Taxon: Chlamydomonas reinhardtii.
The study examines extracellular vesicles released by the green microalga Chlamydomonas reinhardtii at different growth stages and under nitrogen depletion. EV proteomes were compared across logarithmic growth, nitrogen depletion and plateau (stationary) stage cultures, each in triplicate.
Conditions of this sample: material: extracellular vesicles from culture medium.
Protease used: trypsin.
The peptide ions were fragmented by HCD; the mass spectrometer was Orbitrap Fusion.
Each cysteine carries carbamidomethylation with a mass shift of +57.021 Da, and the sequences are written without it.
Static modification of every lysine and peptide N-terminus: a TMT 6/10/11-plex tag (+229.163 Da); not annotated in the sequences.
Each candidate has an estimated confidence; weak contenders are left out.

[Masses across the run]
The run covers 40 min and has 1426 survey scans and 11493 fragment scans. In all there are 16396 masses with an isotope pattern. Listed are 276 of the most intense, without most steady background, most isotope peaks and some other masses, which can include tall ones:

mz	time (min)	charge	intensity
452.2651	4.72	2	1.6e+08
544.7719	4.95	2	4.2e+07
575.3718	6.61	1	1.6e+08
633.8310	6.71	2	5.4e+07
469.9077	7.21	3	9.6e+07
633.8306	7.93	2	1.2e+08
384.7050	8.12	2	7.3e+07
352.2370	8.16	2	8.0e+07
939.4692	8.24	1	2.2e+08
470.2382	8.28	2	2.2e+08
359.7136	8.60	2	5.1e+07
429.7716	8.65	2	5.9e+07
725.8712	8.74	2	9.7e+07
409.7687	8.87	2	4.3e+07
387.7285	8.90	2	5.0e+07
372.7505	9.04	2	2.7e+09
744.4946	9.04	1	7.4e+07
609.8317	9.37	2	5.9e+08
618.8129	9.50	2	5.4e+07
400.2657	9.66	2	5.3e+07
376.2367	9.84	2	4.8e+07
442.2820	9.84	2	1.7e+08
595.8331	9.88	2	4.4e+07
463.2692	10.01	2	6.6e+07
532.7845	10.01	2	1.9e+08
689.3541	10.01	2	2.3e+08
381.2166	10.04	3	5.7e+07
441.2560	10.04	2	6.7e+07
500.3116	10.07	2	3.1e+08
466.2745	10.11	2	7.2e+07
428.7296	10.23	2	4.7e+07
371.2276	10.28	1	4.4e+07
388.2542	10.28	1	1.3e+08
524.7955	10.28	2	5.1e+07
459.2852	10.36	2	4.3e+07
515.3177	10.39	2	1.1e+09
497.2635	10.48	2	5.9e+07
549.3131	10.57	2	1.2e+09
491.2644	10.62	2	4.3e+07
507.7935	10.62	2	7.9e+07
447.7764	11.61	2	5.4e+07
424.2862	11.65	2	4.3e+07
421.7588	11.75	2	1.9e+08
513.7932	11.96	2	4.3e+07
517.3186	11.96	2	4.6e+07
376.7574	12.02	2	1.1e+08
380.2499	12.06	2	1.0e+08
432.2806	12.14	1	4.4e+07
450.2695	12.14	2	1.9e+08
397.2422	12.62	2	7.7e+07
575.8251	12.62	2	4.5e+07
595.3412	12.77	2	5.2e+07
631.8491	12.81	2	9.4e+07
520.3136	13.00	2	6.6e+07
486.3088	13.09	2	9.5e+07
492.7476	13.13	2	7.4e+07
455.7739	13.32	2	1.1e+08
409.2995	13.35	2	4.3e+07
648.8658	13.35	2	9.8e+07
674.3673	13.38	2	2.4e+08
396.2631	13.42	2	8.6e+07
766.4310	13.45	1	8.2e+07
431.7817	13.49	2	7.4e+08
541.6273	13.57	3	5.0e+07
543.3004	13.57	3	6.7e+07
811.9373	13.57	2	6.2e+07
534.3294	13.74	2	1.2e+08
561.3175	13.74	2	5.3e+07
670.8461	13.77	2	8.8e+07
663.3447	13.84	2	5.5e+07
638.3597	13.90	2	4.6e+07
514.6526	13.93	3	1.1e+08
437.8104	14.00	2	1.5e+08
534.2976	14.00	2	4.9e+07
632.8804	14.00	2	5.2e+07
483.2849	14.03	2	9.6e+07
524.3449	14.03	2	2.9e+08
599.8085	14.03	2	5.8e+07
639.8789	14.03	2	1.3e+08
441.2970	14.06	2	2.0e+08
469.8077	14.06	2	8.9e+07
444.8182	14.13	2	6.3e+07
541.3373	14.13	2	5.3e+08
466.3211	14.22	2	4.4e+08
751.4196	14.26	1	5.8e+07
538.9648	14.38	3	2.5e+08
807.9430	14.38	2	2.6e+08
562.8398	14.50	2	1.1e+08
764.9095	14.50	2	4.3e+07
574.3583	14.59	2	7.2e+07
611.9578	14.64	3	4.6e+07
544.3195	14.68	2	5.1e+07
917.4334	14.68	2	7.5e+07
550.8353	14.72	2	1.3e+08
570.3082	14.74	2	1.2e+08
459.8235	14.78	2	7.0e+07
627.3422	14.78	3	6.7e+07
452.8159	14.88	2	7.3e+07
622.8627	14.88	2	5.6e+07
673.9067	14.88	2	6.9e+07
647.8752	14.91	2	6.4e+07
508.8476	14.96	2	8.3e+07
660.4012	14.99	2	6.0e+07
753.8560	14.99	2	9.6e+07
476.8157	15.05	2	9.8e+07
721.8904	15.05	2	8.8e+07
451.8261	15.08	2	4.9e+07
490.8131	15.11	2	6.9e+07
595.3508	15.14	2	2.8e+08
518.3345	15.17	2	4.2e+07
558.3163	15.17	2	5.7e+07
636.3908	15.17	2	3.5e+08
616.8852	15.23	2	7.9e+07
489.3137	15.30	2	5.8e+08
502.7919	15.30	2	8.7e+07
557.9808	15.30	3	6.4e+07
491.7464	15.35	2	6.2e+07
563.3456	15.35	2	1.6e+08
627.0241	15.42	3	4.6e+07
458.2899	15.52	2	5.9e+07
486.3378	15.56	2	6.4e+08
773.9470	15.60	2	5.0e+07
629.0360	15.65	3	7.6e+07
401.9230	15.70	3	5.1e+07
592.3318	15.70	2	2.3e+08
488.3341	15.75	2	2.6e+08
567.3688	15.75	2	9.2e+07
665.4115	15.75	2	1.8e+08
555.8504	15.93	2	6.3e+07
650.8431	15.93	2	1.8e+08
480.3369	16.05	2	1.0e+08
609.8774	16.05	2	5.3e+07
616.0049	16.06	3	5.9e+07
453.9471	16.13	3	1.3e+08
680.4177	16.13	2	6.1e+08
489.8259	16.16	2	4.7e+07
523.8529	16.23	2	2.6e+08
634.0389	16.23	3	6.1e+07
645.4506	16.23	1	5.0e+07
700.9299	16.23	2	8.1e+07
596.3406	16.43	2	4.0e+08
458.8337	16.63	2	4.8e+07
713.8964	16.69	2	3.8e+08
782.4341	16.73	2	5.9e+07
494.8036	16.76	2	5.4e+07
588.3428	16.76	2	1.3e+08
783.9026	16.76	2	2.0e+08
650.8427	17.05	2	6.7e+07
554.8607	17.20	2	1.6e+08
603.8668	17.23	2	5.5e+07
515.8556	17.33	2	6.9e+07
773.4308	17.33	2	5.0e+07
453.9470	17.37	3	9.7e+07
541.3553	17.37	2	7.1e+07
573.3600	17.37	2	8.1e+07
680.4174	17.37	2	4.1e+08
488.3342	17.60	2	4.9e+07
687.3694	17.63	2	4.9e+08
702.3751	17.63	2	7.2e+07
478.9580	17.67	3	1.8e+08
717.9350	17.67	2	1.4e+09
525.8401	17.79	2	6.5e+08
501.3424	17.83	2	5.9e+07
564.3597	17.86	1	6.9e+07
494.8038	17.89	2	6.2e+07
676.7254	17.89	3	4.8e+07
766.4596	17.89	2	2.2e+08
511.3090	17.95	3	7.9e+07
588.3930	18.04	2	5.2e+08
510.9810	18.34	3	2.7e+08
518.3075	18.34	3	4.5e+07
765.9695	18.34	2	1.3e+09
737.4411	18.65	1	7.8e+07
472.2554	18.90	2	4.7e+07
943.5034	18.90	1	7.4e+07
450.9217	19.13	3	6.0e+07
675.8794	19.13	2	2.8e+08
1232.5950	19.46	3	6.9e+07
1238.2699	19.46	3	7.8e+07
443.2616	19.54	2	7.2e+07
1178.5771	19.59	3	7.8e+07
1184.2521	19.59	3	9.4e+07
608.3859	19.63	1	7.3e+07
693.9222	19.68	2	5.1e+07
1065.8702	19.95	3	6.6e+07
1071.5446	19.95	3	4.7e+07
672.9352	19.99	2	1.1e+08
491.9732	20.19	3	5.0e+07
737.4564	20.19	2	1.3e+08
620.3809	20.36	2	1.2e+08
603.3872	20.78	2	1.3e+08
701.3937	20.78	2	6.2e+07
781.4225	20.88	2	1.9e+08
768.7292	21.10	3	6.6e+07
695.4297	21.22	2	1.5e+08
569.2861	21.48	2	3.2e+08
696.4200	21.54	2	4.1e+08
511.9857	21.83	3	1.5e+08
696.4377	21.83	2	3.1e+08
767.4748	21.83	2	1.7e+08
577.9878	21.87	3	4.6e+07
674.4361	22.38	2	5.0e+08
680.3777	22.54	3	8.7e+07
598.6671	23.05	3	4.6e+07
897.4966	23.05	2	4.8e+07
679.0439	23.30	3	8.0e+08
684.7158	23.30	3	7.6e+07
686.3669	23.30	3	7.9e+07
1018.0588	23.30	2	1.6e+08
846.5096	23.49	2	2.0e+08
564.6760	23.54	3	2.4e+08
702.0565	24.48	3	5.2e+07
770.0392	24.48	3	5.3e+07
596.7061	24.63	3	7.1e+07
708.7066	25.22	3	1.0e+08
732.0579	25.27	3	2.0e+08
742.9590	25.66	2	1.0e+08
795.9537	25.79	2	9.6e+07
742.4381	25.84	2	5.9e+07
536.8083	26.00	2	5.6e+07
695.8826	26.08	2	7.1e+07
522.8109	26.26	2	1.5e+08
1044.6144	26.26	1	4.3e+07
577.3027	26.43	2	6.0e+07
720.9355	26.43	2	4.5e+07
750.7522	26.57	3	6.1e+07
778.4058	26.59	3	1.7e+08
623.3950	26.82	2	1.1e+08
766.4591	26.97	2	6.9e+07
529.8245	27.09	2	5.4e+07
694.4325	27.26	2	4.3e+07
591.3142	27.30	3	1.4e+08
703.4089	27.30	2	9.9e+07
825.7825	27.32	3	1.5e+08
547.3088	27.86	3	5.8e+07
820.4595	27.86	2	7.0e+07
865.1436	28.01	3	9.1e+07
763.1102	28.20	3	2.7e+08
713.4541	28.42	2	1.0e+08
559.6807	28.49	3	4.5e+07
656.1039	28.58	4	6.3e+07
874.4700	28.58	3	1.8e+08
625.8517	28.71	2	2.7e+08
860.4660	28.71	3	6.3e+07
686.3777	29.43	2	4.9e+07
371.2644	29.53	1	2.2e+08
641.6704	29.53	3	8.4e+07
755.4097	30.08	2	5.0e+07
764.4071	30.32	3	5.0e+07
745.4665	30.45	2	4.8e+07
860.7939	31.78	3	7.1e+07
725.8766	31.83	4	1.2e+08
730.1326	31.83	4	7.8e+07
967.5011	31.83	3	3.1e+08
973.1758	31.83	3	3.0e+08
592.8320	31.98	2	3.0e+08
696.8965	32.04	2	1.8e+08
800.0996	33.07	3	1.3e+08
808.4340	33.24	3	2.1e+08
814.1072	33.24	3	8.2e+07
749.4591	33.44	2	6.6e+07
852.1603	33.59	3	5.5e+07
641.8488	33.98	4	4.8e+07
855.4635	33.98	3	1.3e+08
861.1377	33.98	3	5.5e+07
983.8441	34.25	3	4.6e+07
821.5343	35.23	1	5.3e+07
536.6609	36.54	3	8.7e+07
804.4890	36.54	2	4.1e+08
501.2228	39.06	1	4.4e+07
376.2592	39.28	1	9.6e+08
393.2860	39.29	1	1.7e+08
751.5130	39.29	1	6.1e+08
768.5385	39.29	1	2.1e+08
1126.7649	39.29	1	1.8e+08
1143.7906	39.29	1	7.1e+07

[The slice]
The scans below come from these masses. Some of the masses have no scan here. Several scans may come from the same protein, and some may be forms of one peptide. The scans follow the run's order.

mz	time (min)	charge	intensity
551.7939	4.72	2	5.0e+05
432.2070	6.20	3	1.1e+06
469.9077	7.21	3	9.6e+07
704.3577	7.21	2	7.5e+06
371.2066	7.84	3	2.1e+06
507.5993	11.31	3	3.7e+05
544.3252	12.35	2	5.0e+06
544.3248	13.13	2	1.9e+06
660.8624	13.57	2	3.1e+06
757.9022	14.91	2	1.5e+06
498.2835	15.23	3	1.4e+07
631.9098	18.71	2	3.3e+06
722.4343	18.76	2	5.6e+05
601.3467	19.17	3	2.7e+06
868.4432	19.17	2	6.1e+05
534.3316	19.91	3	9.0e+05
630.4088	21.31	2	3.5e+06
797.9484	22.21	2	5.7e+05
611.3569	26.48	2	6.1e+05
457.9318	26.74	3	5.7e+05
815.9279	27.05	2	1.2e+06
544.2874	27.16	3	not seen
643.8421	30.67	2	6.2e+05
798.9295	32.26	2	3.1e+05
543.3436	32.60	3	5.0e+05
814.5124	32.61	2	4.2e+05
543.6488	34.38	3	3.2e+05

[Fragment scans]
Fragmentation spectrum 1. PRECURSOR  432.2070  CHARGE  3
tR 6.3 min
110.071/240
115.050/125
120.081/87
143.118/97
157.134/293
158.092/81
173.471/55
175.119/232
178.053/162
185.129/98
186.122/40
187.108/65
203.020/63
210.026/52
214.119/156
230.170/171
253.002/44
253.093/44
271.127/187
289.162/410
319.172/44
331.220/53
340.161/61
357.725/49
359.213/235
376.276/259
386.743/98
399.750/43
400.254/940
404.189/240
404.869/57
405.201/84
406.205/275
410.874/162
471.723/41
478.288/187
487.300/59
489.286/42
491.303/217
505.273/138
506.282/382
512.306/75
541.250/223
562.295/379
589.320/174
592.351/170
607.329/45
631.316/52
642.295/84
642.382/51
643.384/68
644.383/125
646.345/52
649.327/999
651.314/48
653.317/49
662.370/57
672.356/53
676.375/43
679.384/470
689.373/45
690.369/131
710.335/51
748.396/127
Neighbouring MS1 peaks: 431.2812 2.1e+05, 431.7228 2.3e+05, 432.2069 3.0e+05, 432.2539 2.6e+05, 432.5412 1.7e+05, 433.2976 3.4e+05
Fragment matches: 175.119 y1 +R; 289.162 y2 +N; 404.189 y3 +D; 541.250 y4 +H; 271.127 y4++; 642.295 y5 +T; 359.213 b1 +E; 506.282 b2 +F; 653.317 b3 +M[+15.9949]; 158.092 y1-NH3; 589.320 b3-CH4SO; 690.369 b4-CH4SO; 331.220 a1; 478.288 a2; 410.874 prec-CH4SO+++; 110.071 imm. H; 120.081 imm. F; 230.170 whole tag
Peptide candidates:
* EFM[+15.9949]THDNR: confident
Source protein: Acyl-coenzyme A oxidase (CHLRE_16g687350v5, A0A2K3CUM5)

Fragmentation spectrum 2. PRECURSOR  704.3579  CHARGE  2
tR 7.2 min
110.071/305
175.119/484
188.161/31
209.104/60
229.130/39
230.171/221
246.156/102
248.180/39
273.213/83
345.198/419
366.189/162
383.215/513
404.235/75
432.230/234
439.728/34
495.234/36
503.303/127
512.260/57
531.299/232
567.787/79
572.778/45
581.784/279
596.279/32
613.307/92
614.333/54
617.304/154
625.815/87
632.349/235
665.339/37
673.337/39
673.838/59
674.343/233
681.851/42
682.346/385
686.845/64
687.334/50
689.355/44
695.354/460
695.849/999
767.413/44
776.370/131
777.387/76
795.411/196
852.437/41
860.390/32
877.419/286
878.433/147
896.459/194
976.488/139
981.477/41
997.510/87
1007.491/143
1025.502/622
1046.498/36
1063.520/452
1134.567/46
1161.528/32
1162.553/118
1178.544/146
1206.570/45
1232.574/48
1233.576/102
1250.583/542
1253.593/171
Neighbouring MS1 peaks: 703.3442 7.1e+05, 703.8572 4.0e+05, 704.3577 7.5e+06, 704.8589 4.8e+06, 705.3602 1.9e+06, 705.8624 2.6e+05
Fragment matches: 175.119 y1 +R; 246.156 y2 +A; 383.215 y3 +H; 512.260 y4 +E; 613.307 y5 +T; 776.370 y6 +Y; 877.419 y7 +T; 976.488 y8 +V; 1063.520 y9 +S; 345.198 b1 +D; 432.230 b2 +S; 531.299 b3 +V; 632.349 b4 +T; 795.411 b5 +Y; 896.459 b6 +T; 1025.502 b7 +E; 1162.553 b8 +H; 581.784 b8++; 617.304 b9++ +A; 229.130 y2-NH3; 366.189 y3-NH3; 495.234 y4-NH3; 596.279 y5-NH3; 860.390 y7-NH3; 1046.498 y9-NH3; 614.333 b4-H2O; 1007.491 b7-H2O; 572.778 b8-H2O++; 404.235 a2; 503.303 a3; 767.413 a5; 997.510 a7; 1134.567 a8; 695.354 prec-H2O++; 695.849 prec-NH3++; 209.104 int(HA); 110.071 imm. H; 230.171 whole tag
Peptide candidates:
* DSVTYTEHAR: confident
Source protein: Histone H4 (H4-I, P50566)

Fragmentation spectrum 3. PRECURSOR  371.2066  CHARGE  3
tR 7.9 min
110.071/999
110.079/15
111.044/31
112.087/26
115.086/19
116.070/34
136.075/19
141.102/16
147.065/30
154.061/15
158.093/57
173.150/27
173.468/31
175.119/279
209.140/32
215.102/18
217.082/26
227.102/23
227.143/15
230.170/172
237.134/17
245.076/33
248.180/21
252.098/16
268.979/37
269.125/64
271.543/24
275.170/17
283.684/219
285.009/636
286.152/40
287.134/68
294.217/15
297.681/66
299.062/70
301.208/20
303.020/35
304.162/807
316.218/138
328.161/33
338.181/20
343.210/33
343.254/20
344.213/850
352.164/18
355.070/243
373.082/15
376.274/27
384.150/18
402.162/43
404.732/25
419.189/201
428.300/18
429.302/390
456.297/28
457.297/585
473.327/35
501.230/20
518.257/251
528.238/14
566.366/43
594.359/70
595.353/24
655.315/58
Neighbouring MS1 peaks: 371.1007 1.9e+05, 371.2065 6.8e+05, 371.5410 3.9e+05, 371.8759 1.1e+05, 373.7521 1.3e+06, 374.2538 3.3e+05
Fragment matches: 175.119 y1 +R; 304.162 y2 +E; 419.189 y3 +D; 518.257 y4 +V; 655.315 y5 +H; 328.161 y5++; 344.213 b1 +N; 457.297 b2 +L; 594.359 b3 +H; 297.681 b3++; 404.732 b5++ +VD; 158.093 y1-NH3; 286.152 y2-H2O; 287.134 y2-NH3; 402.162 y3-NH3; 501.230 y4-NH3; 316.218 a1; 429.302 a2; 566.366 a3; 209.140 int(HV-CO); 215.102 int(VD); 217.082 int(DE-CO); 237.134 int(HV); 245.076 int(DE); 352.164 int(HVD); 110.071 imm. H; 112.087 imm. R-NH3; 230.170 whole tag
Peptide candidates:
* NLHVDER: confident
Source protein: Alpha-1,4 glucan phosphorylase (CHLRE_12g552200v5, A8IYK1)

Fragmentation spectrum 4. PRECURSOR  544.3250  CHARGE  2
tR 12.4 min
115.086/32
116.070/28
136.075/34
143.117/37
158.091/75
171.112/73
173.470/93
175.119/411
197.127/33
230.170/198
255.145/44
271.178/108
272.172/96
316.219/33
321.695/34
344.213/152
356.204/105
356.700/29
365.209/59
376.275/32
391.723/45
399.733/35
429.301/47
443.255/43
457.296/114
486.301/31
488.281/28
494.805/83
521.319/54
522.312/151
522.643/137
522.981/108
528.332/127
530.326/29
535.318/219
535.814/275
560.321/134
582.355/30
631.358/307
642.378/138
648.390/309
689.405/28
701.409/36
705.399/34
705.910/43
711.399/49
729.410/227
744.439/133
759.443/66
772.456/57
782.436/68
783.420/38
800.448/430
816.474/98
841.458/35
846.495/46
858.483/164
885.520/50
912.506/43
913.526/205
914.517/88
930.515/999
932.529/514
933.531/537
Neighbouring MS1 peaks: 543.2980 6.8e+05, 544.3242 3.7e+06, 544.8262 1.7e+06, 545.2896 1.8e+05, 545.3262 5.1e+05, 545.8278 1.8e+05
Fragment matches: 175.119 y1 +R; 560.321 y5; 631.358 y6 +A; 744.439 y7 +L; 344.213 b1 +N; 457.296 b2 +L; 528.332 b3 +A; 642.378 b4 +N; 729.410 b5 +S; 800.448 b6 +A; 913.526 b7 +L; 158.091 y1-NH3; 271.178 y2-NH3; 711.399 b5-H2O; 782.436 b6-H2O; 783.420 b6-NH3; 316.219 a1; 429.301 a2; 772.456 a6; 535.318 prec-H2O++; 535.814 prec-NH3++; 230.170 whole tag
Peptide candidates:
* NLANSALR: confident
Source protein: SAP domain-containing protein (CHLRE_15g635650v5, A0A0M5MUP5)

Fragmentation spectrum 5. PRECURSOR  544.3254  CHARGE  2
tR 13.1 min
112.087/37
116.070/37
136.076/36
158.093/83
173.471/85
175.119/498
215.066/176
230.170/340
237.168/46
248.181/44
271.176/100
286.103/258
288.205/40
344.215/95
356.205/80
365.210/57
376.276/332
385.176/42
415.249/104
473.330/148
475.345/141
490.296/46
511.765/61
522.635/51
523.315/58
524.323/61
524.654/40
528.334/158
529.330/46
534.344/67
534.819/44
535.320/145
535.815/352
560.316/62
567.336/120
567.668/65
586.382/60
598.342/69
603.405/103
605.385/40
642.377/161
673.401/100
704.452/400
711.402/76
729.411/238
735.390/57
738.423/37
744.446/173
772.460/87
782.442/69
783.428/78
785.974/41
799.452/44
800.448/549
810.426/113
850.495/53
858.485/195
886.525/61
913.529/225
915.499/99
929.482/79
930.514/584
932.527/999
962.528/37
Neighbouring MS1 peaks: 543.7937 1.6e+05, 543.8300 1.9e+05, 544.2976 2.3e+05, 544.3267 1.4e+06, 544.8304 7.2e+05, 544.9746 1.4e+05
The same precursor as scan 4. The peaks in common include scan 4's b3, b4, b5, b6, b7, y1, y5 and y7.
Fragment matches: 175.119 y1 +R; 288.205 y2 +L; 560.316 y5 +NSA; 744.446 y7 +LA; 344.215 b1 +N; 528.334 b3 +LA; 642.377 b4 +N; 729.411 b5 +S; 800.448 b6 +A; 913.529 b7 +L; 158.093 y1-NH3; 271.176 y2-NH3; 711.402 b5-H2O; 782.442 b6-H2O; 783.428 b6-NH3; 535.320 prec-H2O++; 535.815 prec-NH3++; 112.087 imm. R-NH3; 230.170 whole tag
Peptide candidates:
* NLANSALR: fairly confident
* NALNSALR: doubtful
Source protein: SAP domain-containing protein (CHLRE_15g635650v5, A0A0M5MUP5)

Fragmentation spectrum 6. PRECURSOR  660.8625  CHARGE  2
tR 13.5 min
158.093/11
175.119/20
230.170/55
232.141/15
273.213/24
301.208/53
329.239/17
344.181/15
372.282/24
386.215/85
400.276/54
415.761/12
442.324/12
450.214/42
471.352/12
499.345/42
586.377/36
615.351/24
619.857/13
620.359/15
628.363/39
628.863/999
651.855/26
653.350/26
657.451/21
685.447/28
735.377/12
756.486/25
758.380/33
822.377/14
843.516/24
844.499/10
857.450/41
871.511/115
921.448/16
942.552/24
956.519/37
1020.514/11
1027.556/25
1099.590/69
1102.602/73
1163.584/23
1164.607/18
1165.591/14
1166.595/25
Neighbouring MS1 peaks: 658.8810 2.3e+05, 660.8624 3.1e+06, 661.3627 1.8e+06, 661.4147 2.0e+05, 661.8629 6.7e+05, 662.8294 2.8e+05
Fragment matches: 175.119 y1 +R; 232.141 y2 +G; 450.214 y4 +AM[+15.9949]; 822.377 y8; 921.448 y9 +V; 1020.514 y10 +V; 301.208 b1 +A; 400.276 b2 +V; 499.345 b3 +V; 586.377 b4 +S; 685.447 b5 +V; 756.486 b6 +A; 871.511 b7 +D; 942.552 b8 +A; 158.093 y1-NH3; 386.215 y4-CH4SO; 758.380 y8-CH4SO; 857.450 y9-CH4SO; 956.519 y10-CH4SO; 273.213 a1; 372.282 a2; 471.352 a3; 657.451 a5; 843.516 a7; 628.863 prec-CH4SO++; 651.855 prec-H2O++; 230.170 whole tag
Peptide candidates:
* AVVSVADAM[+15.9949]GR: confident
Source protein: Uncharacterized protein (CHLRE_12g546600v5, A8IYA1)

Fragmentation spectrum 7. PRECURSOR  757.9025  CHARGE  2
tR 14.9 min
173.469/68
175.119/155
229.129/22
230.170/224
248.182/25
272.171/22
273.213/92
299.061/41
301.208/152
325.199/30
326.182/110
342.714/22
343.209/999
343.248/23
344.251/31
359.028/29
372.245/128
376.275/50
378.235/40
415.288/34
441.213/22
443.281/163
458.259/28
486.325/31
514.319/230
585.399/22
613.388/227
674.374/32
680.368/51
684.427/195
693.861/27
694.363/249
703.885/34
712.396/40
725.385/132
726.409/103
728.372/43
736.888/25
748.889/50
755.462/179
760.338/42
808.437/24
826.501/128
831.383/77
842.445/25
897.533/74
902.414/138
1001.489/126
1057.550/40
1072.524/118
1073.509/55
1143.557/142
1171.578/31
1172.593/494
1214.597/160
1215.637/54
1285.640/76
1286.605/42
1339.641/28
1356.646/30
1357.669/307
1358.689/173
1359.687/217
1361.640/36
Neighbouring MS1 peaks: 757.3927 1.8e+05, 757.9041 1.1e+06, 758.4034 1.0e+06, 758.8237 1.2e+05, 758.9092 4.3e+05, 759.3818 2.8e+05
Fragment matches: 175.119 y1 +R; 343.209 y3 +PA; 760.338 y7; 831.383 y8 +A; 902.414 y9 +A; 1001.489 y10 +V; 1072.524 y11 +A; 1143.557 y12 +A; 1214.597 y13 +A; 301.208 b1 +A; 372.245 b2 +A; 443.281 b3 +A; 514.319 b4 +A; 613.388 b5 +V; 684.427 b6 +A; 755.462 b7 +A; 826.501 b8 +A; 897.533 b9 +A; 1172.593 b11 +CD; 229.129 y2-NH3; 325.199 y3-H2O; 326.182 y3-NH3; 441.213 y4-NH3; 273.213 a1; 344.251 a2; 415.288 a3; 486.325 a4; 748.889 prec-H2O++; 230.170 whole tag
Peptide candidates:
* AAAAVAAAACDPAR: confident
Source protein: SAP domain-containing protein (CHLRE_15g635650v5, A0A0M5MUP5)

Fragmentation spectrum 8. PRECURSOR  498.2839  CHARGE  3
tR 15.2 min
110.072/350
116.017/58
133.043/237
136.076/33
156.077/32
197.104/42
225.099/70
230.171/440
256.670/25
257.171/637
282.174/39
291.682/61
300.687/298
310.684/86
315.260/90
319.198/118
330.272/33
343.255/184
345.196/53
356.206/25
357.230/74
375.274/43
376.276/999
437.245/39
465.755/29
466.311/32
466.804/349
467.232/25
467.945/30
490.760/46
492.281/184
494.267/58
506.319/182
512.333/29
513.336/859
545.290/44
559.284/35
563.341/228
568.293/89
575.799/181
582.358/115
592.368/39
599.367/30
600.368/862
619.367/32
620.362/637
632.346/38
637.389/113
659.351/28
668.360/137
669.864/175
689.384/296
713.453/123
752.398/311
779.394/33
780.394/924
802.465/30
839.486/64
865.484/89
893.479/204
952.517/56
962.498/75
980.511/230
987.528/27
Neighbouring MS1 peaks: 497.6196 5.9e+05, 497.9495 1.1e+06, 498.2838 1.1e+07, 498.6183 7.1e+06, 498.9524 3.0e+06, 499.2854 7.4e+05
Fragment matches: 376.276 y1 +K; 513.336 y2 +H; 257.171 y2++; 600.368 y3 +S; 300.687 y3++; 713.453 y4 +L; 357.230 y4++; 437.245 y5++ +C; 465.755 y6++ +G; 987.528 y7 +G; 494.267 y7++; 575.799 y8++ +Y; 343.255 b1 +I; 506.319 b2 +Y; 563.341 b3 +G; 620.362 b4 +G; 780.394 b5 +C; 893.479 b6 +L; 980.511 b7 +S; 559.284 b8++ +H; 582.358 y3-H2O; 291.682 y3-H2O++; 962.498 b7-H2O; 315.260 a1; 592.368 a4; 752.398 a5; 865.484 a6; 952.517 a7; 492.281 prec-H2O+++; 197.104 int(SH-CO); 225.099 int(SH); 110.072 imm. H; 133.043 imm. C(cam); 136.076 imm. Y; 230.171 whole tag
Peptide candidates:
* IYGGCLSHK: confident
Source protein: Uncharacterized protein (CHLRE_16g661050v5, A8J8P4)

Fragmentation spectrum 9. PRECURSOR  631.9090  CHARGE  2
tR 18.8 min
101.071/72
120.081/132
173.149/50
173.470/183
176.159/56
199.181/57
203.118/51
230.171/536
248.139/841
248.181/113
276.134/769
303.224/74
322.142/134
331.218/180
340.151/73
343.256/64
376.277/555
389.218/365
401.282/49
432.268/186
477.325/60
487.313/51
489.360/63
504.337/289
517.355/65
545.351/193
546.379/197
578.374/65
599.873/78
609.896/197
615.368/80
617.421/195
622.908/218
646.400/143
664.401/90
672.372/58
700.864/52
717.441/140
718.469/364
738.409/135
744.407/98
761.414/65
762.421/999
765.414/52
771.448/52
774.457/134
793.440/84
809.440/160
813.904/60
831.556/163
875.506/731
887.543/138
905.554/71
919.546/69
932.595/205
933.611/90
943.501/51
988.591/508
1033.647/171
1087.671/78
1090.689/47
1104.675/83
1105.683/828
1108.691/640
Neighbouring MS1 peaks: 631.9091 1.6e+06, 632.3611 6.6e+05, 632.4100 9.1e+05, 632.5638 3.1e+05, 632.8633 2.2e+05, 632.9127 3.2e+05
Fragment matches: 376.277 y1 +K; 489.360 y2 +L; 546.379 y3 +G; 617.421 y4 +A; 718.469 y5 +T; 831.556 y6 +I; 932.595 y7 +T; 331.218 b1 +T; 432.268 b2 +T; 545.351 b3 +I; 646.400 b4 +T; 717.441 b5 +A; 774.457 b6 +G; 887.543 b7 +L; 303.224 a1; 517.355 a3; 622.908 prec-H2O++; 230.171 whole tag
Peptide candidates:
* TTITAGLK: confident
Source protein: Uncharacterized protein (CHLRE_13g588550v5, A8HUY7)

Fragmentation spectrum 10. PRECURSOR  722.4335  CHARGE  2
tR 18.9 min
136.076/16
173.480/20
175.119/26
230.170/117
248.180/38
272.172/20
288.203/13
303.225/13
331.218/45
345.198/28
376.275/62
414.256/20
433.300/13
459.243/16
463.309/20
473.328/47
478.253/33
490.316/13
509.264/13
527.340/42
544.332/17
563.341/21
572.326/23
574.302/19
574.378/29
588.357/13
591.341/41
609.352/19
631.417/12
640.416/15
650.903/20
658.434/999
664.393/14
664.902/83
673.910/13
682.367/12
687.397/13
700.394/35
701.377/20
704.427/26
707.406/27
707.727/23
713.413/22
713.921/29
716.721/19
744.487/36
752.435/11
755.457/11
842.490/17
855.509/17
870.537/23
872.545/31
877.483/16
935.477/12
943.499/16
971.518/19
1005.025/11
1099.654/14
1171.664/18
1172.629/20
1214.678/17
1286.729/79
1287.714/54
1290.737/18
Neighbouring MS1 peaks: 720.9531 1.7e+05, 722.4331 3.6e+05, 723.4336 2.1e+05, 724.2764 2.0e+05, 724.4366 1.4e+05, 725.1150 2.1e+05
Fragment matches: 473.328 y2 +KP; 574.378 y3 +T; 744.487 y5 +GI; 872.545 y6 +Q; 1099.654 y8 +NI; 345.198 b1 +D; 459.243 b2 +N; 572.326 b3 +I; 700.394 b4 +Q; 664.902 b8++; 855.509 y6-NH3; 682.367 b4-H2O; 544.332 a3; 713.921 prec-NH3++; 230.170 whole tag
Peptide candidates:
* DNIQGITKP: confident
Source protein: Histone H4 (H4-I, P50566)

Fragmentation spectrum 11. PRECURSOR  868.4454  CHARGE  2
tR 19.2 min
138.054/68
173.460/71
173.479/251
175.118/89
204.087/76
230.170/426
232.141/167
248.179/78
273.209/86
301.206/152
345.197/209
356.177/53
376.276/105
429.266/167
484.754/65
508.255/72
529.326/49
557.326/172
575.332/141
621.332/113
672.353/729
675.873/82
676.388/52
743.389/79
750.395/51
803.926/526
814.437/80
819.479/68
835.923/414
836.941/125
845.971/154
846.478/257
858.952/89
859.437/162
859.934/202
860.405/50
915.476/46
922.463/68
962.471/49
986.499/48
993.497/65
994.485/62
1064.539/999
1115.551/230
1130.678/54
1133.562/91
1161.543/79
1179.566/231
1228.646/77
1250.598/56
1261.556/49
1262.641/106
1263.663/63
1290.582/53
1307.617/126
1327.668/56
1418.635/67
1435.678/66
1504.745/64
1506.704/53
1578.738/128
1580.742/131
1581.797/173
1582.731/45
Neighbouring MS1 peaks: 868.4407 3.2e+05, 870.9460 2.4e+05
Fragment matches: 175.118 y1 +R; 232.141 y2 +G; 508.255 y4 +FE; 621.332 y5 +I; 922.463 y8 +TAE; 993.497 y9 +A; 1064.539 y10 +A; 1179.566 y11 +N[+0.9840]; 1307.617 y12 +Q; 1435.678 y13 +Q; 301.206 b1 +A; 429.266 b2 +Q; 557.326 b3 +Q; 672.353 b4 +N[+0.9840]; 743.389 b5 +A; 814.437 b6 +A; 915.476 b7 +T; 986.499 b8 +A; 1115.551 b9 +E; 1228.646 b10 +I; 1504.745 b12 +FE; 1161.543 y11-H2O; 1290.582 y12-NH3; 1418.635 y13-NH3; 273.209 a1; 529.326 a3; 859.437 prec-H2O++; 859.934 prec-NH3++; 230.170 whole tag
Peptide candidates:
* AQQN[+0.9840]AATAEIFEGR: confident
Source protein: Protein kinase domain-containing protein (CHLRE_12g511850v5, A0A2K3D2I5)

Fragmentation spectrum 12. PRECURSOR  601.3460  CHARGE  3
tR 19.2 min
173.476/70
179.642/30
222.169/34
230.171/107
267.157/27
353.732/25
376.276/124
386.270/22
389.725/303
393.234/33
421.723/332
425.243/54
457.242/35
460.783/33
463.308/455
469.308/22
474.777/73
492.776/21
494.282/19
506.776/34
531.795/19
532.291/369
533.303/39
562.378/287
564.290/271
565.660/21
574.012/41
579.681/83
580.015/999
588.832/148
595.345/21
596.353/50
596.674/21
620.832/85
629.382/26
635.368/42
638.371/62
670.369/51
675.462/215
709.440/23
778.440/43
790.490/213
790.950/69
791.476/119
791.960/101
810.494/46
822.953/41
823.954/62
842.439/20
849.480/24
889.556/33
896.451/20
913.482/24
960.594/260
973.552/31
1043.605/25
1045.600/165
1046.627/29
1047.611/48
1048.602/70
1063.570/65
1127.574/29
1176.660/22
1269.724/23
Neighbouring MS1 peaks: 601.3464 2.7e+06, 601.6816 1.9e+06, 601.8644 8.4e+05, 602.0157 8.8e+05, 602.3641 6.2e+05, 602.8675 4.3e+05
Fragment matches: 376.276 y1 +K; 463.308 y2 +S; 562.378 y3 +V; 675.462 y4 +L; 790.490 y5 +D; 889.556 y6 +V; 960.594 y7 +A; 1269.724 y10 +PPD; 635.368 y10++; 386.270 b1 +R; 533.303 b2 +M[+15.9949]; 267.157 b2++; 842.439 b5 +PPD; 421.723 b5++; 913.482 b6 +A; 457.242 b6++; 506.776 b7++ +V; 1127.574 b8 +D; 564.290 b8++; 620.832 b9++ +L; 670.369 b10++ +V; 469.308 b2-CH4SO; 778.440 b5-CH4SO; 849.480 b6-CH4SO; 896.451 b6-NH3; 1063.570 b8-CH4SO; 1176.660 b9-CH4SO; 580.015 prec-CH4SO+++; 595.345 prec-H2O+++; 230.171 whole tag
Peptide candidates:
* RM[+15.9949]PPDAVDLVSK: confident
Source protein: Protein kinase domain-containing protein (CHLRE_12g511850v5, A0A2K3D2I5)

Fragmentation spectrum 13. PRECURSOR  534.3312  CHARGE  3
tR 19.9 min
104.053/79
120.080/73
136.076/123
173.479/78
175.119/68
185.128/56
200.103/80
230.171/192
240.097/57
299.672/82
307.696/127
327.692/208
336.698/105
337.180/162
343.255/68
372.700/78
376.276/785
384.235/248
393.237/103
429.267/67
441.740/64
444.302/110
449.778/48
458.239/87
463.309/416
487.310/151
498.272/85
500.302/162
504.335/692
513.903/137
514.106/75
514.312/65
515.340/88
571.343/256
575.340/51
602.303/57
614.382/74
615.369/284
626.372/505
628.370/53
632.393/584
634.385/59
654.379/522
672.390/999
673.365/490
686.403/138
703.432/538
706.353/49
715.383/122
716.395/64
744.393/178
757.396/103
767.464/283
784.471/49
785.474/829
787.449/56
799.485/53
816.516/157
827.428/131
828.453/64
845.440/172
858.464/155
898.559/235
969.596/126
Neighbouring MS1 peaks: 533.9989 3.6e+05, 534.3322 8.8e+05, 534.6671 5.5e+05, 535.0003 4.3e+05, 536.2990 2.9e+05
Fragment matches: 376.276 y1 +K; 504.335 y2 +Q; 632.393 y3 +Q; 703.432 y4 +A; 816.516 y5 +L; 429.267 b2 +QA; 500.302 b3 +A; 571.343 b4 +A; 672.390 b5 +T; 785.474 b6 +I; 898.559 b7 +L; 969.596 b8 +A; 487.310 y2-NH3; 614.382 y3-H2O; 615.369 y3-NH3; 686.403 y4-NH3; 799.485 y5-NH3; 654.379 b5-H2O; 767.464 b6-H2O; 185.128 int(LA); 200.103 int(AQ); 230.171 whole tag
Peptide candidates:
* QAAATILAQQK: confident
Source protein: Chloroplast vesicle-inducing protein in plastids 1 (CHLRE_13g583550v5, Q66YD0)

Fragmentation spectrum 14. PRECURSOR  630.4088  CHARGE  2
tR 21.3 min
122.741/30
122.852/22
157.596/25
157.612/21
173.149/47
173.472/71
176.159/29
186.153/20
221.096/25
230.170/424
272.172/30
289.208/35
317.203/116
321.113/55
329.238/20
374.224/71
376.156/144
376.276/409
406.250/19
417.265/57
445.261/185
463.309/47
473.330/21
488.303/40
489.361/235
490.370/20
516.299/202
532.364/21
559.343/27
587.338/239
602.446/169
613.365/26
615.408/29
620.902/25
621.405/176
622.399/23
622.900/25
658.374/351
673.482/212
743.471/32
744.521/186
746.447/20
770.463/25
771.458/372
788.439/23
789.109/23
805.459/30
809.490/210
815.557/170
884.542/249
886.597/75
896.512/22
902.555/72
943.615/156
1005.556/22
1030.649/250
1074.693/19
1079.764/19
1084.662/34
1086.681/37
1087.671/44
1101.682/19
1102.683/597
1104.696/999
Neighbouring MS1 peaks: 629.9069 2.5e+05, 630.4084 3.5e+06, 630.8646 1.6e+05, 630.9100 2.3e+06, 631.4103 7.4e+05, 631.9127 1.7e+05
Fragment matches: 376.276 y1 +K; 489.361 y2 +L; 602.446 y3 +L; 673.482 y4 +A; 744.521 y5 +A; 815.557 y6 +A; 886.597 y7 +A; 943.615 y8 +G; 317.203 b1 +S; 374.224 b2 +G; 445.261 b3 +A; 516.299 b4 +A; 587.338 b5 +A; 658.374 b6 +A; 771.458 b7 +L; 884.542 b8 +L; 289.208 a1; 417.265 a3; 488.303 a4; 559.343 a5; 621.405 prec-H2O++; 230.170 whole tag
Peptide candidates:
* SGAAAALLK: confident
Source protein: Uncharacterized protein (CHLRE_17g746697v5, A0A2K3CS38)

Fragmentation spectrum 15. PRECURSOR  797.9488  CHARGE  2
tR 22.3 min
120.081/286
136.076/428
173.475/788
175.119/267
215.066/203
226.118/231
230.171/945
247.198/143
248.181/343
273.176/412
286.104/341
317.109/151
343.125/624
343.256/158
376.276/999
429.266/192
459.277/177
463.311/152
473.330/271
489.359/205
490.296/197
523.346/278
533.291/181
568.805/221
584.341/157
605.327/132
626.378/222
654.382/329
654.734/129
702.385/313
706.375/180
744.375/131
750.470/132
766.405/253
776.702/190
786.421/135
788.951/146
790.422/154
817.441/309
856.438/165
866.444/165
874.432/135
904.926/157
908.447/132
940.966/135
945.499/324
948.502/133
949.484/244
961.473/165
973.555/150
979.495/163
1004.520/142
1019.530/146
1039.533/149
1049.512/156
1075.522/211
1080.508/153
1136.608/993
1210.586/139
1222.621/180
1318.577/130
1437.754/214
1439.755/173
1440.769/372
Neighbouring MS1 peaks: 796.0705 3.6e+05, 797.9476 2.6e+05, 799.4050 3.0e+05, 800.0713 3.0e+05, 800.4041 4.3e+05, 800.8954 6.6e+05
Fragment matches: 376.276 y1 +K; 463.311 y2 +S; 626.378 y3 +Y; 973.555 y6 +YAL; 1136.608 y7 +Y; 568.805 y7++; 459.277 b2 +TQ; 856.438 b5 +YYA; 788.951 prec-H2O++; 136.076 imm. Y; 230.171 whole tag
Peptide candidates:
* TQYYALYSK: leaning
Source protein: Uncharacterized protein (CHLRE_09g405950v5, A8J823), if the peptide is right

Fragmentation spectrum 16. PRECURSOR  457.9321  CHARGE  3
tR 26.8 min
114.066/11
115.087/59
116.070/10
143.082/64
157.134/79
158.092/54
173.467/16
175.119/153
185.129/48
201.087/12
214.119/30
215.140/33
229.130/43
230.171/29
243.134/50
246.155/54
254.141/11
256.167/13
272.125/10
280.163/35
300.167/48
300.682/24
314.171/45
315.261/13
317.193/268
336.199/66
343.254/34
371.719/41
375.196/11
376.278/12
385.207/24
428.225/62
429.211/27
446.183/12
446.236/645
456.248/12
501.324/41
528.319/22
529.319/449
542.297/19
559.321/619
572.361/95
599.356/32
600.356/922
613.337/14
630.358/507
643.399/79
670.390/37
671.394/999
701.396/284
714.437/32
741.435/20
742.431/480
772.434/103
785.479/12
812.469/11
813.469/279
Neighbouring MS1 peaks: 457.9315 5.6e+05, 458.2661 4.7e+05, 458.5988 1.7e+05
Fragment matches: 175.119 y1 +R; 246.155 y2 +A; 317.193 y3 +A; 446.236 y4 +E; 559.321 y5 +L; 280.163 y5++; 630.358 y6 +A; 701.396 y7 +A; 772.434 y8 +A; 343.254 b1 +L; 529.319 b3 +DA; 600.356 b4 +A; 671.394 b5 +A; 742.431 b6 +A; 813.469 b7 +A; 158.092 y1-NH3; 229.130 y2-NH3; 300.167 y3-NH3; 428.225 y4-H2O; 429.211 y4-NH3; 542.297 y5-NH3; 613.337 y6-NH3; 315.261 a1; 501.324 a3; 572.361 a4; 643.399 a5; 714.437 a6; 115.087 int(AA-CO); 143.082 int(AA); 157.134 int(AL-CO); 185.129 int(AL); 201.087 int(EA); 214.119 int(AAA); 215.140 int(LE-CO); 243.134 int(LE); 256.167 int(AAL); 272.125 int(EAA); 314.171 int(ALE); 385.207 int(AALE); 230.171 whole tag
Peptide candidates:
* LDAAAAALEAAR: confident
Source protein: SAP domain-containing protein (CHLRE_15g635650v5, A0A0M5MUP5)

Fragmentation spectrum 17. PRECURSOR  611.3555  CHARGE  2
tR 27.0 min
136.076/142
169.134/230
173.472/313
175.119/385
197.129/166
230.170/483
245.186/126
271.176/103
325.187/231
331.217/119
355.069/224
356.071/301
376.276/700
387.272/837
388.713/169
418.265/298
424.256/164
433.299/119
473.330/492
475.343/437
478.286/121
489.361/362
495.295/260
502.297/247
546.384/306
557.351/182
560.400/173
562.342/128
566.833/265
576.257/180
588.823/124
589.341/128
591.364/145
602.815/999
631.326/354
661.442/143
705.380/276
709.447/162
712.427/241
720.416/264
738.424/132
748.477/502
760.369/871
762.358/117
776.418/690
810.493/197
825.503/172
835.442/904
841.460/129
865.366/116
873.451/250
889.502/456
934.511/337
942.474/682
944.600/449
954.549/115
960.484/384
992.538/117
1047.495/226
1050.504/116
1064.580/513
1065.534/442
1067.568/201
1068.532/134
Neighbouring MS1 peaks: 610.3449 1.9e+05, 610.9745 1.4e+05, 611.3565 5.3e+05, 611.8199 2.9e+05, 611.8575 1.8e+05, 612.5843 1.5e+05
Fragment matches: 175.119 y1 +R; 387.272 y3 +VI; 502.297 y4 +N[+0.9840]; 331.217 b1 +T; 478.286 b2 +F; 591.364 b3 +L; 720.416 b4 +E; 835.442 b5 +N[+0.9840]; 934.511 b6 +V; 271.176 y2-NH3; 230.170 whole tag
Peptide candidates:
* TFLEN[+0.9840]VIR: confident
Source protein: Histone H4 (H4-I, P50566)

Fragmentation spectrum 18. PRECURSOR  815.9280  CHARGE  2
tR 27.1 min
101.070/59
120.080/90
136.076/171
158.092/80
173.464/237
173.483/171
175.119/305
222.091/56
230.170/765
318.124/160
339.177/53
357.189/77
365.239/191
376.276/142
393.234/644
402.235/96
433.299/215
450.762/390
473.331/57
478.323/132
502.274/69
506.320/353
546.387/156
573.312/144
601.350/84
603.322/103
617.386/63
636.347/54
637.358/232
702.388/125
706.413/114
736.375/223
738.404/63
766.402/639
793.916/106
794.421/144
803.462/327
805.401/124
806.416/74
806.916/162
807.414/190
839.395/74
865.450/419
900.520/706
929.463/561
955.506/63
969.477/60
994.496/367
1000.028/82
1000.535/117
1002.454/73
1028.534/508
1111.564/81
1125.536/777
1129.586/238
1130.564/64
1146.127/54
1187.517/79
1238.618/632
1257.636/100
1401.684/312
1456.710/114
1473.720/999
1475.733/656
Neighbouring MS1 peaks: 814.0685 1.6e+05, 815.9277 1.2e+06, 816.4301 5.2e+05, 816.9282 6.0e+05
Fragment matches: 175.119 y1 +R; 502.274 y4 +QQA; 603.322 y5 +T; 702.388 y6 +V; 865.450 y7 +Y; 994.496 y8 +E; 1125.536 y9 +M; 1238.618 y10 +I; 393.234 b1 +Y; 506.320 b2 +I; 637.358 b3 +M; 766.402 b4 +E; 929.463 b5 +Y; 1028.534 b6 +V; 1129.586 b7 +T; 1257.636 b8 +Q; 158.092 y1-NH3; 357.189 y3-NH3; 1111.564 b7-H2O; 365.239 a1; 478.323 a2; 738.404 a4; 1000.535 a6; 806.916 prec-H2O++; 807.414 prec-NH3++; 101.070 imm. Q; 136.076 imm. Y; 230.170 whole tag
Peptide candidates:
* YIMEYVTQQAR: confident
Source protein: Acyl-coenzyme A oxidase (CHLRE_16g687350v5, A0A2K3CUM5)

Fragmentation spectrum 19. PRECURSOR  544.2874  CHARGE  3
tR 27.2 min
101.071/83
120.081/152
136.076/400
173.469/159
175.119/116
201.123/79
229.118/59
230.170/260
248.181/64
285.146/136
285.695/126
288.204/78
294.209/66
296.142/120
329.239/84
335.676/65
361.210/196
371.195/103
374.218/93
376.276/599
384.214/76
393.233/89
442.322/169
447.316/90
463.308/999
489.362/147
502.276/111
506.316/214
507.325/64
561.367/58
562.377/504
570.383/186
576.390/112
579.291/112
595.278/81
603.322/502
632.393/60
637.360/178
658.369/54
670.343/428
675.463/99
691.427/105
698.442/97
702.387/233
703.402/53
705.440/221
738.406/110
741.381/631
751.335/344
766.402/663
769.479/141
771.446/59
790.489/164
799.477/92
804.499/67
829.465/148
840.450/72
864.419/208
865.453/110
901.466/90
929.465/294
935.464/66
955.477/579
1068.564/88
The same neutral mass as scan 18, in a different charge state and at about the same time. Recurring here: that scan's b3, b4, b5, y1, y4, y5, y6 and y7.
Fragment matches: 175.119 y1 +R; 374.218 y3 +QA; 502.276 y4 +Q; 603.322 y5 +T; 702.387 y6 +V; 865.453 y7 +Y; 393.233 b1 +Y; 506.316 b2 +I; 637.360 b3 +M; 766.402 b4 +E; 929.465 b5 +Y; 738.406 a4; 901.466 a5; 101.071 imm. Q; 136.076 imm. Y; 230.170 whole tag
Peptide candidates:
* YIMEYVTQQAR: confident
Source protein: Acyl-coenzyme A oxidase (CHLRE_16g687350v5, A0A2K3CUM5)

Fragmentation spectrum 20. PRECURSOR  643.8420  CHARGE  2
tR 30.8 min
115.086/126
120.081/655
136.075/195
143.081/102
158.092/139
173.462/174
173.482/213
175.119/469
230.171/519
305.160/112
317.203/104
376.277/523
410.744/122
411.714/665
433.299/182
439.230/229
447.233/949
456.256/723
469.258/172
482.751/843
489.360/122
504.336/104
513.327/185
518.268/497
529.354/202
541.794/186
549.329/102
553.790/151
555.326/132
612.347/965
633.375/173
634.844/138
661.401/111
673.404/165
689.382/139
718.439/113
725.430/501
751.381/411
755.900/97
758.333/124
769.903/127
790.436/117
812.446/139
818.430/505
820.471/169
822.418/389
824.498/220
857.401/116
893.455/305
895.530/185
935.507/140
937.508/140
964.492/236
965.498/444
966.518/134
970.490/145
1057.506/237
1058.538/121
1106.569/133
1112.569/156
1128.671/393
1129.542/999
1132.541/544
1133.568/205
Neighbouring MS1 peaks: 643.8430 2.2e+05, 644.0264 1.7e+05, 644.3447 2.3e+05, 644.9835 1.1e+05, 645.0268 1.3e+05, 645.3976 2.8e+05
Fragment matches: 175.119 y1 +R; 469.258 y3 +FF; 758.333 y5 +CE; 857.401 y6 +V; 970.490 y7 +I; 317.203 b1 +S; 529.354 b3 +IV; 689.382 b4 +C; 818.430 b5 +E; 965.498 b6 +F; 1112.569 b7 +F; 158.092 y1-NH3; 305.160 y2-NH3; 790.436 a5; 937.508 a6; 634.844 prec-H2O++; 120.081 imm. F; 230.171 whole tag
Peptide candidates:
* SIVCEFFR: confident
Source protein: C3H1-type domain-containing protein (CHLRE_01g014050v5, A0A2K3E5M6)
Probably co-isolated: TAFSDAAAAAVLGVPPSR (3+, m/z 644.03): 456.256 y4; 549.329 b3; 555.326 y5; 612.347 y6; 725.430 y7; 751.381 b5; 822.418 b6; 824.498 y8; 893.455 b7; 964.492 b8; 1106.569 b10

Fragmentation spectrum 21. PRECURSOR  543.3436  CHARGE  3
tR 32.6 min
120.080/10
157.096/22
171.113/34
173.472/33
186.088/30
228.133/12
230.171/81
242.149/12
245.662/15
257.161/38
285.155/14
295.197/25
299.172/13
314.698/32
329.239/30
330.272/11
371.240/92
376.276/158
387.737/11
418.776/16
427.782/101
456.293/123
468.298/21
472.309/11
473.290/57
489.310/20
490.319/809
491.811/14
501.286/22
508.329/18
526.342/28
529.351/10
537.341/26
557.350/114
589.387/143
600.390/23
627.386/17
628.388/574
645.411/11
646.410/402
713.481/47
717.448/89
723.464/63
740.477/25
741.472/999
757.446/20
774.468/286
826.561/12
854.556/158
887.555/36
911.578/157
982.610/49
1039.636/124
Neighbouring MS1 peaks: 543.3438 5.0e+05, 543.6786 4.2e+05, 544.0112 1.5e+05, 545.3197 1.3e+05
Fragment matches: 376.276 y1 +K; 490.319 y2 +N; 245.662 y2++; 589.387 y3 +V; 295.197 y3++; 646.410 y4 +G; 717.448 y5 +A; 774.468 y6 +G; 387.737 y6++; 887.555 y7 +L; 329.239 b1 +V; 557.350 b3 +VE; 628.388 b4 +A; 741.472 b5 +L; 854.556 b6 +L; 911.578 b7 +G; 982.610 b8 +A; 1039.636 b9 +G; 472.309 y2-H2O; 473.290 y2-NH3; 757.446 y6-NH3; 723.464 b5-H2O; 529.351 a3; 600.390 a4; 713.481 a5; 826.561 a6; 537.341 prec-H2O+++; 157.096 int(GV); 171.113 int(LG); 186.088 int(GAG); 228.133 int(AGV); 242.149 int(LGA); 285.155 int(GAGV); 299.172 int(LGAG); 230.171 whole tag
Peptide candidates:
* VVEALLGAGVNK: confident
Source protein: Uncharacterized protein (CHLRE_17g746697v5, A0A2K3CS38)

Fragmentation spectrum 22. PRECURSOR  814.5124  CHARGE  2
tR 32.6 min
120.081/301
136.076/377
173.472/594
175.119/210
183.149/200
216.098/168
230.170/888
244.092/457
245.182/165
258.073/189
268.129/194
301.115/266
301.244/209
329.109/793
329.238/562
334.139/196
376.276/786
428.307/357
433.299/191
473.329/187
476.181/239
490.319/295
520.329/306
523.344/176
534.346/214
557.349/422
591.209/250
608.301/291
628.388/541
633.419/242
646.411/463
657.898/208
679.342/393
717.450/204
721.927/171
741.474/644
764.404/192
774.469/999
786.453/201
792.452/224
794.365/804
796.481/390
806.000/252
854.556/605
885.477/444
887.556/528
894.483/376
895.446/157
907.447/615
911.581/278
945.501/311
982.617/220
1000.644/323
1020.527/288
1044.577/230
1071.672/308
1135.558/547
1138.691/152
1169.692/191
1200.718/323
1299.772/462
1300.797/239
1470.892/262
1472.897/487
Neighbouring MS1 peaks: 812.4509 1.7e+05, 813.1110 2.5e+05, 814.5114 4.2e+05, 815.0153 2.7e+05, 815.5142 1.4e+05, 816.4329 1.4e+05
The same neutral mass as scan 21, at another charge and at about the same time. Recurring here: scan 21's b7, b8, y1, y2, y4, y5, y6 and y7.
Fragment matches: 376.276 y1 +K; 490.319 y2 +N; 646.411 y4 +GV; 717.450 y5 +A; 774.469 y6 +G; 887.556 y7 +L; 1000.644 y8 +L; 1071.672 y9 +A; 1200.718 y10 +E; 1299.772 y11 +V; 329.238 b1 +V; 428.307 b2 +V; 557.349 b3 +E; 628.388 b4 +A; 741.474 b5 +L; 854.556 b6 +L; 911.581 b7 +G; 982.617 b8 +A; 1138.691 b10 +GV; 301.244 a1; 806.000 prec-NH3++; 230.170 whole tag
Peptide candidates:
* VVEALLGAGVNK: confident
Source protein: Uncharacterized protein (CHLRE_17g746697v5, A0A2K3CS38)

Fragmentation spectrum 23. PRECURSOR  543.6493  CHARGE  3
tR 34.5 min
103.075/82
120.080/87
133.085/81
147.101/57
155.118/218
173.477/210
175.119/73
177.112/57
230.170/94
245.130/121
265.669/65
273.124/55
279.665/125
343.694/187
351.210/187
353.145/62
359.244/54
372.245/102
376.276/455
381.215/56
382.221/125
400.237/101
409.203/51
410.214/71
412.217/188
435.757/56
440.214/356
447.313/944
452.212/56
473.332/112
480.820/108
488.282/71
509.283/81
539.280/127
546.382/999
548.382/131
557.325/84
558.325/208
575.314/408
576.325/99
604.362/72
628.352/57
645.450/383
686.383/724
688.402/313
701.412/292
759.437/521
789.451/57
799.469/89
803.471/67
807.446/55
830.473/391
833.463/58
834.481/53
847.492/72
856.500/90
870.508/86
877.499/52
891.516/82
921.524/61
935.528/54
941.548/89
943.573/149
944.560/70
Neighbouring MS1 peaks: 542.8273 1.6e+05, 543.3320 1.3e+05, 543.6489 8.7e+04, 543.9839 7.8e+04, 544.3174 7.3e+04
Fragment matches: 175.119 y1 +R; 359.244 y3 +LA; 488.282 y4 +E; 575.314 y5 +S; 688.402 y6 +I; 759.437 y7 +A; 830.473 y8 +A; 943.573 y9 +L; 372.245 b2 +AA; 558.325 b3 +W; 686.383 b4 +Q; 799.469 b5 +L; 870.508 b6 +A; 941.548 b7 +A; 230.170 whole tag
Peptide candidates:
* AAWQLAAISELAR: confident
Source protein: SAP domain-containing protein (CHLRE_15g635650v5, A0A0M5MUP5)

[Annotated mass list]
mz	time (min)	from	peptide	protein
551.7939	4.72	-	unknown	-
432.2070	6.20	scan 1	EFM[+15.9949]THDNR	Acyl-coenzyme A oxidase (A0A2K3CUM5)
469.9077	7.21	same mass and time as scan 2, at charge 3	DSVTYTEHAR	H4-I
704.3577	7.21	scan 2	DSVTYTEHAR	H4-I
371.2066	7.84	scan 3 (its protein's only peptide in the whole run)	NLHVDER	Alpha-1,4 glucan phosphorylase (A8IYK1) (rests on one peptide)
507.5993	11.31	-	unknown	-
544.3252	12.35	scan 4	NLANSALR	SAP domain-containing protein (A0A0M5MUP5)
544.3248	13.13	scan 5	NLANSALR	SAP domain-containing protein (A0A0M5MUP5)
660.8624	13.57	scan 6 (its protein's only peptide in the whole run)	AVVSVADAM[+15.9949]GR	Uncharacterized protein (A8IYA1) (rests on one peptide)
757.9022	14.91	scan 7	AAAAVAAAACDPAR	SAP domain-containing protein (A0A0M5MUP5)
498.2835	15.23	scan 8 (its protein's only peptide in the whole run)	IYGGCLSHK	Uncharacterized protein (A8J8P4) (rests on one peptide)
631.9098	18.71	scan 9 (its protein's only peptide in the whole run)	TTITAGLK	Uncharacterized protein (A8HUY7) (rests on one peptide)
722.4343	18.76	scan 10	DNIQGITKP	H4-I
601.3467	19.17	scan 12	RM[+15.9949]PPDAVDLVSK	Protein kinase domain-containing protein (A0A2K3D2I5)
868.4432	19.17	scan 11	AQQN[+0.9840]AATAEIFEGR	Protein kinase domain-containing protein (A0A2K3D2I5)
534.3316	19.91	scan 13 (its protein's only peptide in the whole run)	QAAATILAQQK	Chloroplast vesicle-inducing protein in plastids 1 (Q66YD0) (rests on one peptide)
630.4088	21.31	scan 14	SGAAAALLK	Uncharacterized protein (A0A2K3CS38)
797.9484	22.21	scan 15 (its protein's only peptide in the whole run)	TQYYALYSK (uncertain)	Uncharacterized protein (A8J823), if the peptide is right (rests on one peptide)
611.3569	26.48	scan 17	TFLEN[+0.9840]VIR	H4-I
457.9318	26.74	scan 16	LDAAAAALEAAR	SAP domain-containing protein (A0A0M5MUP5)
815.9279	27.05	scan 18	YIMEYVTQQAR	Acyl-coenzyme A oxidase (A0A2K3CUM5)
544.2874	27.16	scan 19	YIMEYVTQQAR	Acyl-coenzyme A oxidase (A0A2K3CUM5)
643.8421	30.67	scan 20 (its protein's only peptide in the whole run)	SIVCEFFR	C3H1-type domain-containing protein (A0A2K3E5M6) (rests on one peptide)
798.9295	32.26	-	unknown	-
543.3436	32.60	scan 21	VVEALLGAGVNK	Uncharacterized protein (A0A2K3CS38)
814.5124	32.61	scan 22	VVEALLGAGVNK	Uncharacterized protein (A0A2K3CS38)
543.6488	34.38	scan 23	AAWQLAAISELAR	SAP domain-containing protein (A0A0M5MUP5)

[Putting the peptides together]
- Scans 1, 18 and 19: 2 peptides of Acyl-coenzyme A oxidase (CHLRE_16g687350v5, A0A2K3CUM5). These scans cover residues 38-45 and 336-346 of its 632 residues.
- Scans 2, 10 and 17: 3 peptides of Histone H4 (H4-I, P50566). These scans cover residues 25-33 and 61-78 of its 103 residues.
- Scans 4, 5, 7, 16 and 23: 4 peptides of SAP domain-containing protein (CHLRE_15g635650v5, A0A0M5MUP5). These scans cover residues 599-612, 636-647, 1315-1322 and 1546-1558 of its 2794 residues.
- Scans 11 and 12: 2 peptides of Protein kinase domain-containing protein (CHLRE_12g511850v5, A0A2K3D2I5). These scans cover residues 123-136 and 415-426 of its 492 residues.
- Scans 14, 21 and 22: 2 peptides of Uncharacterized protein (CHLRE_17g746697v5, A0A2K3CS38). These scans cover residues 244-252 and 279-290 of its 504 residues.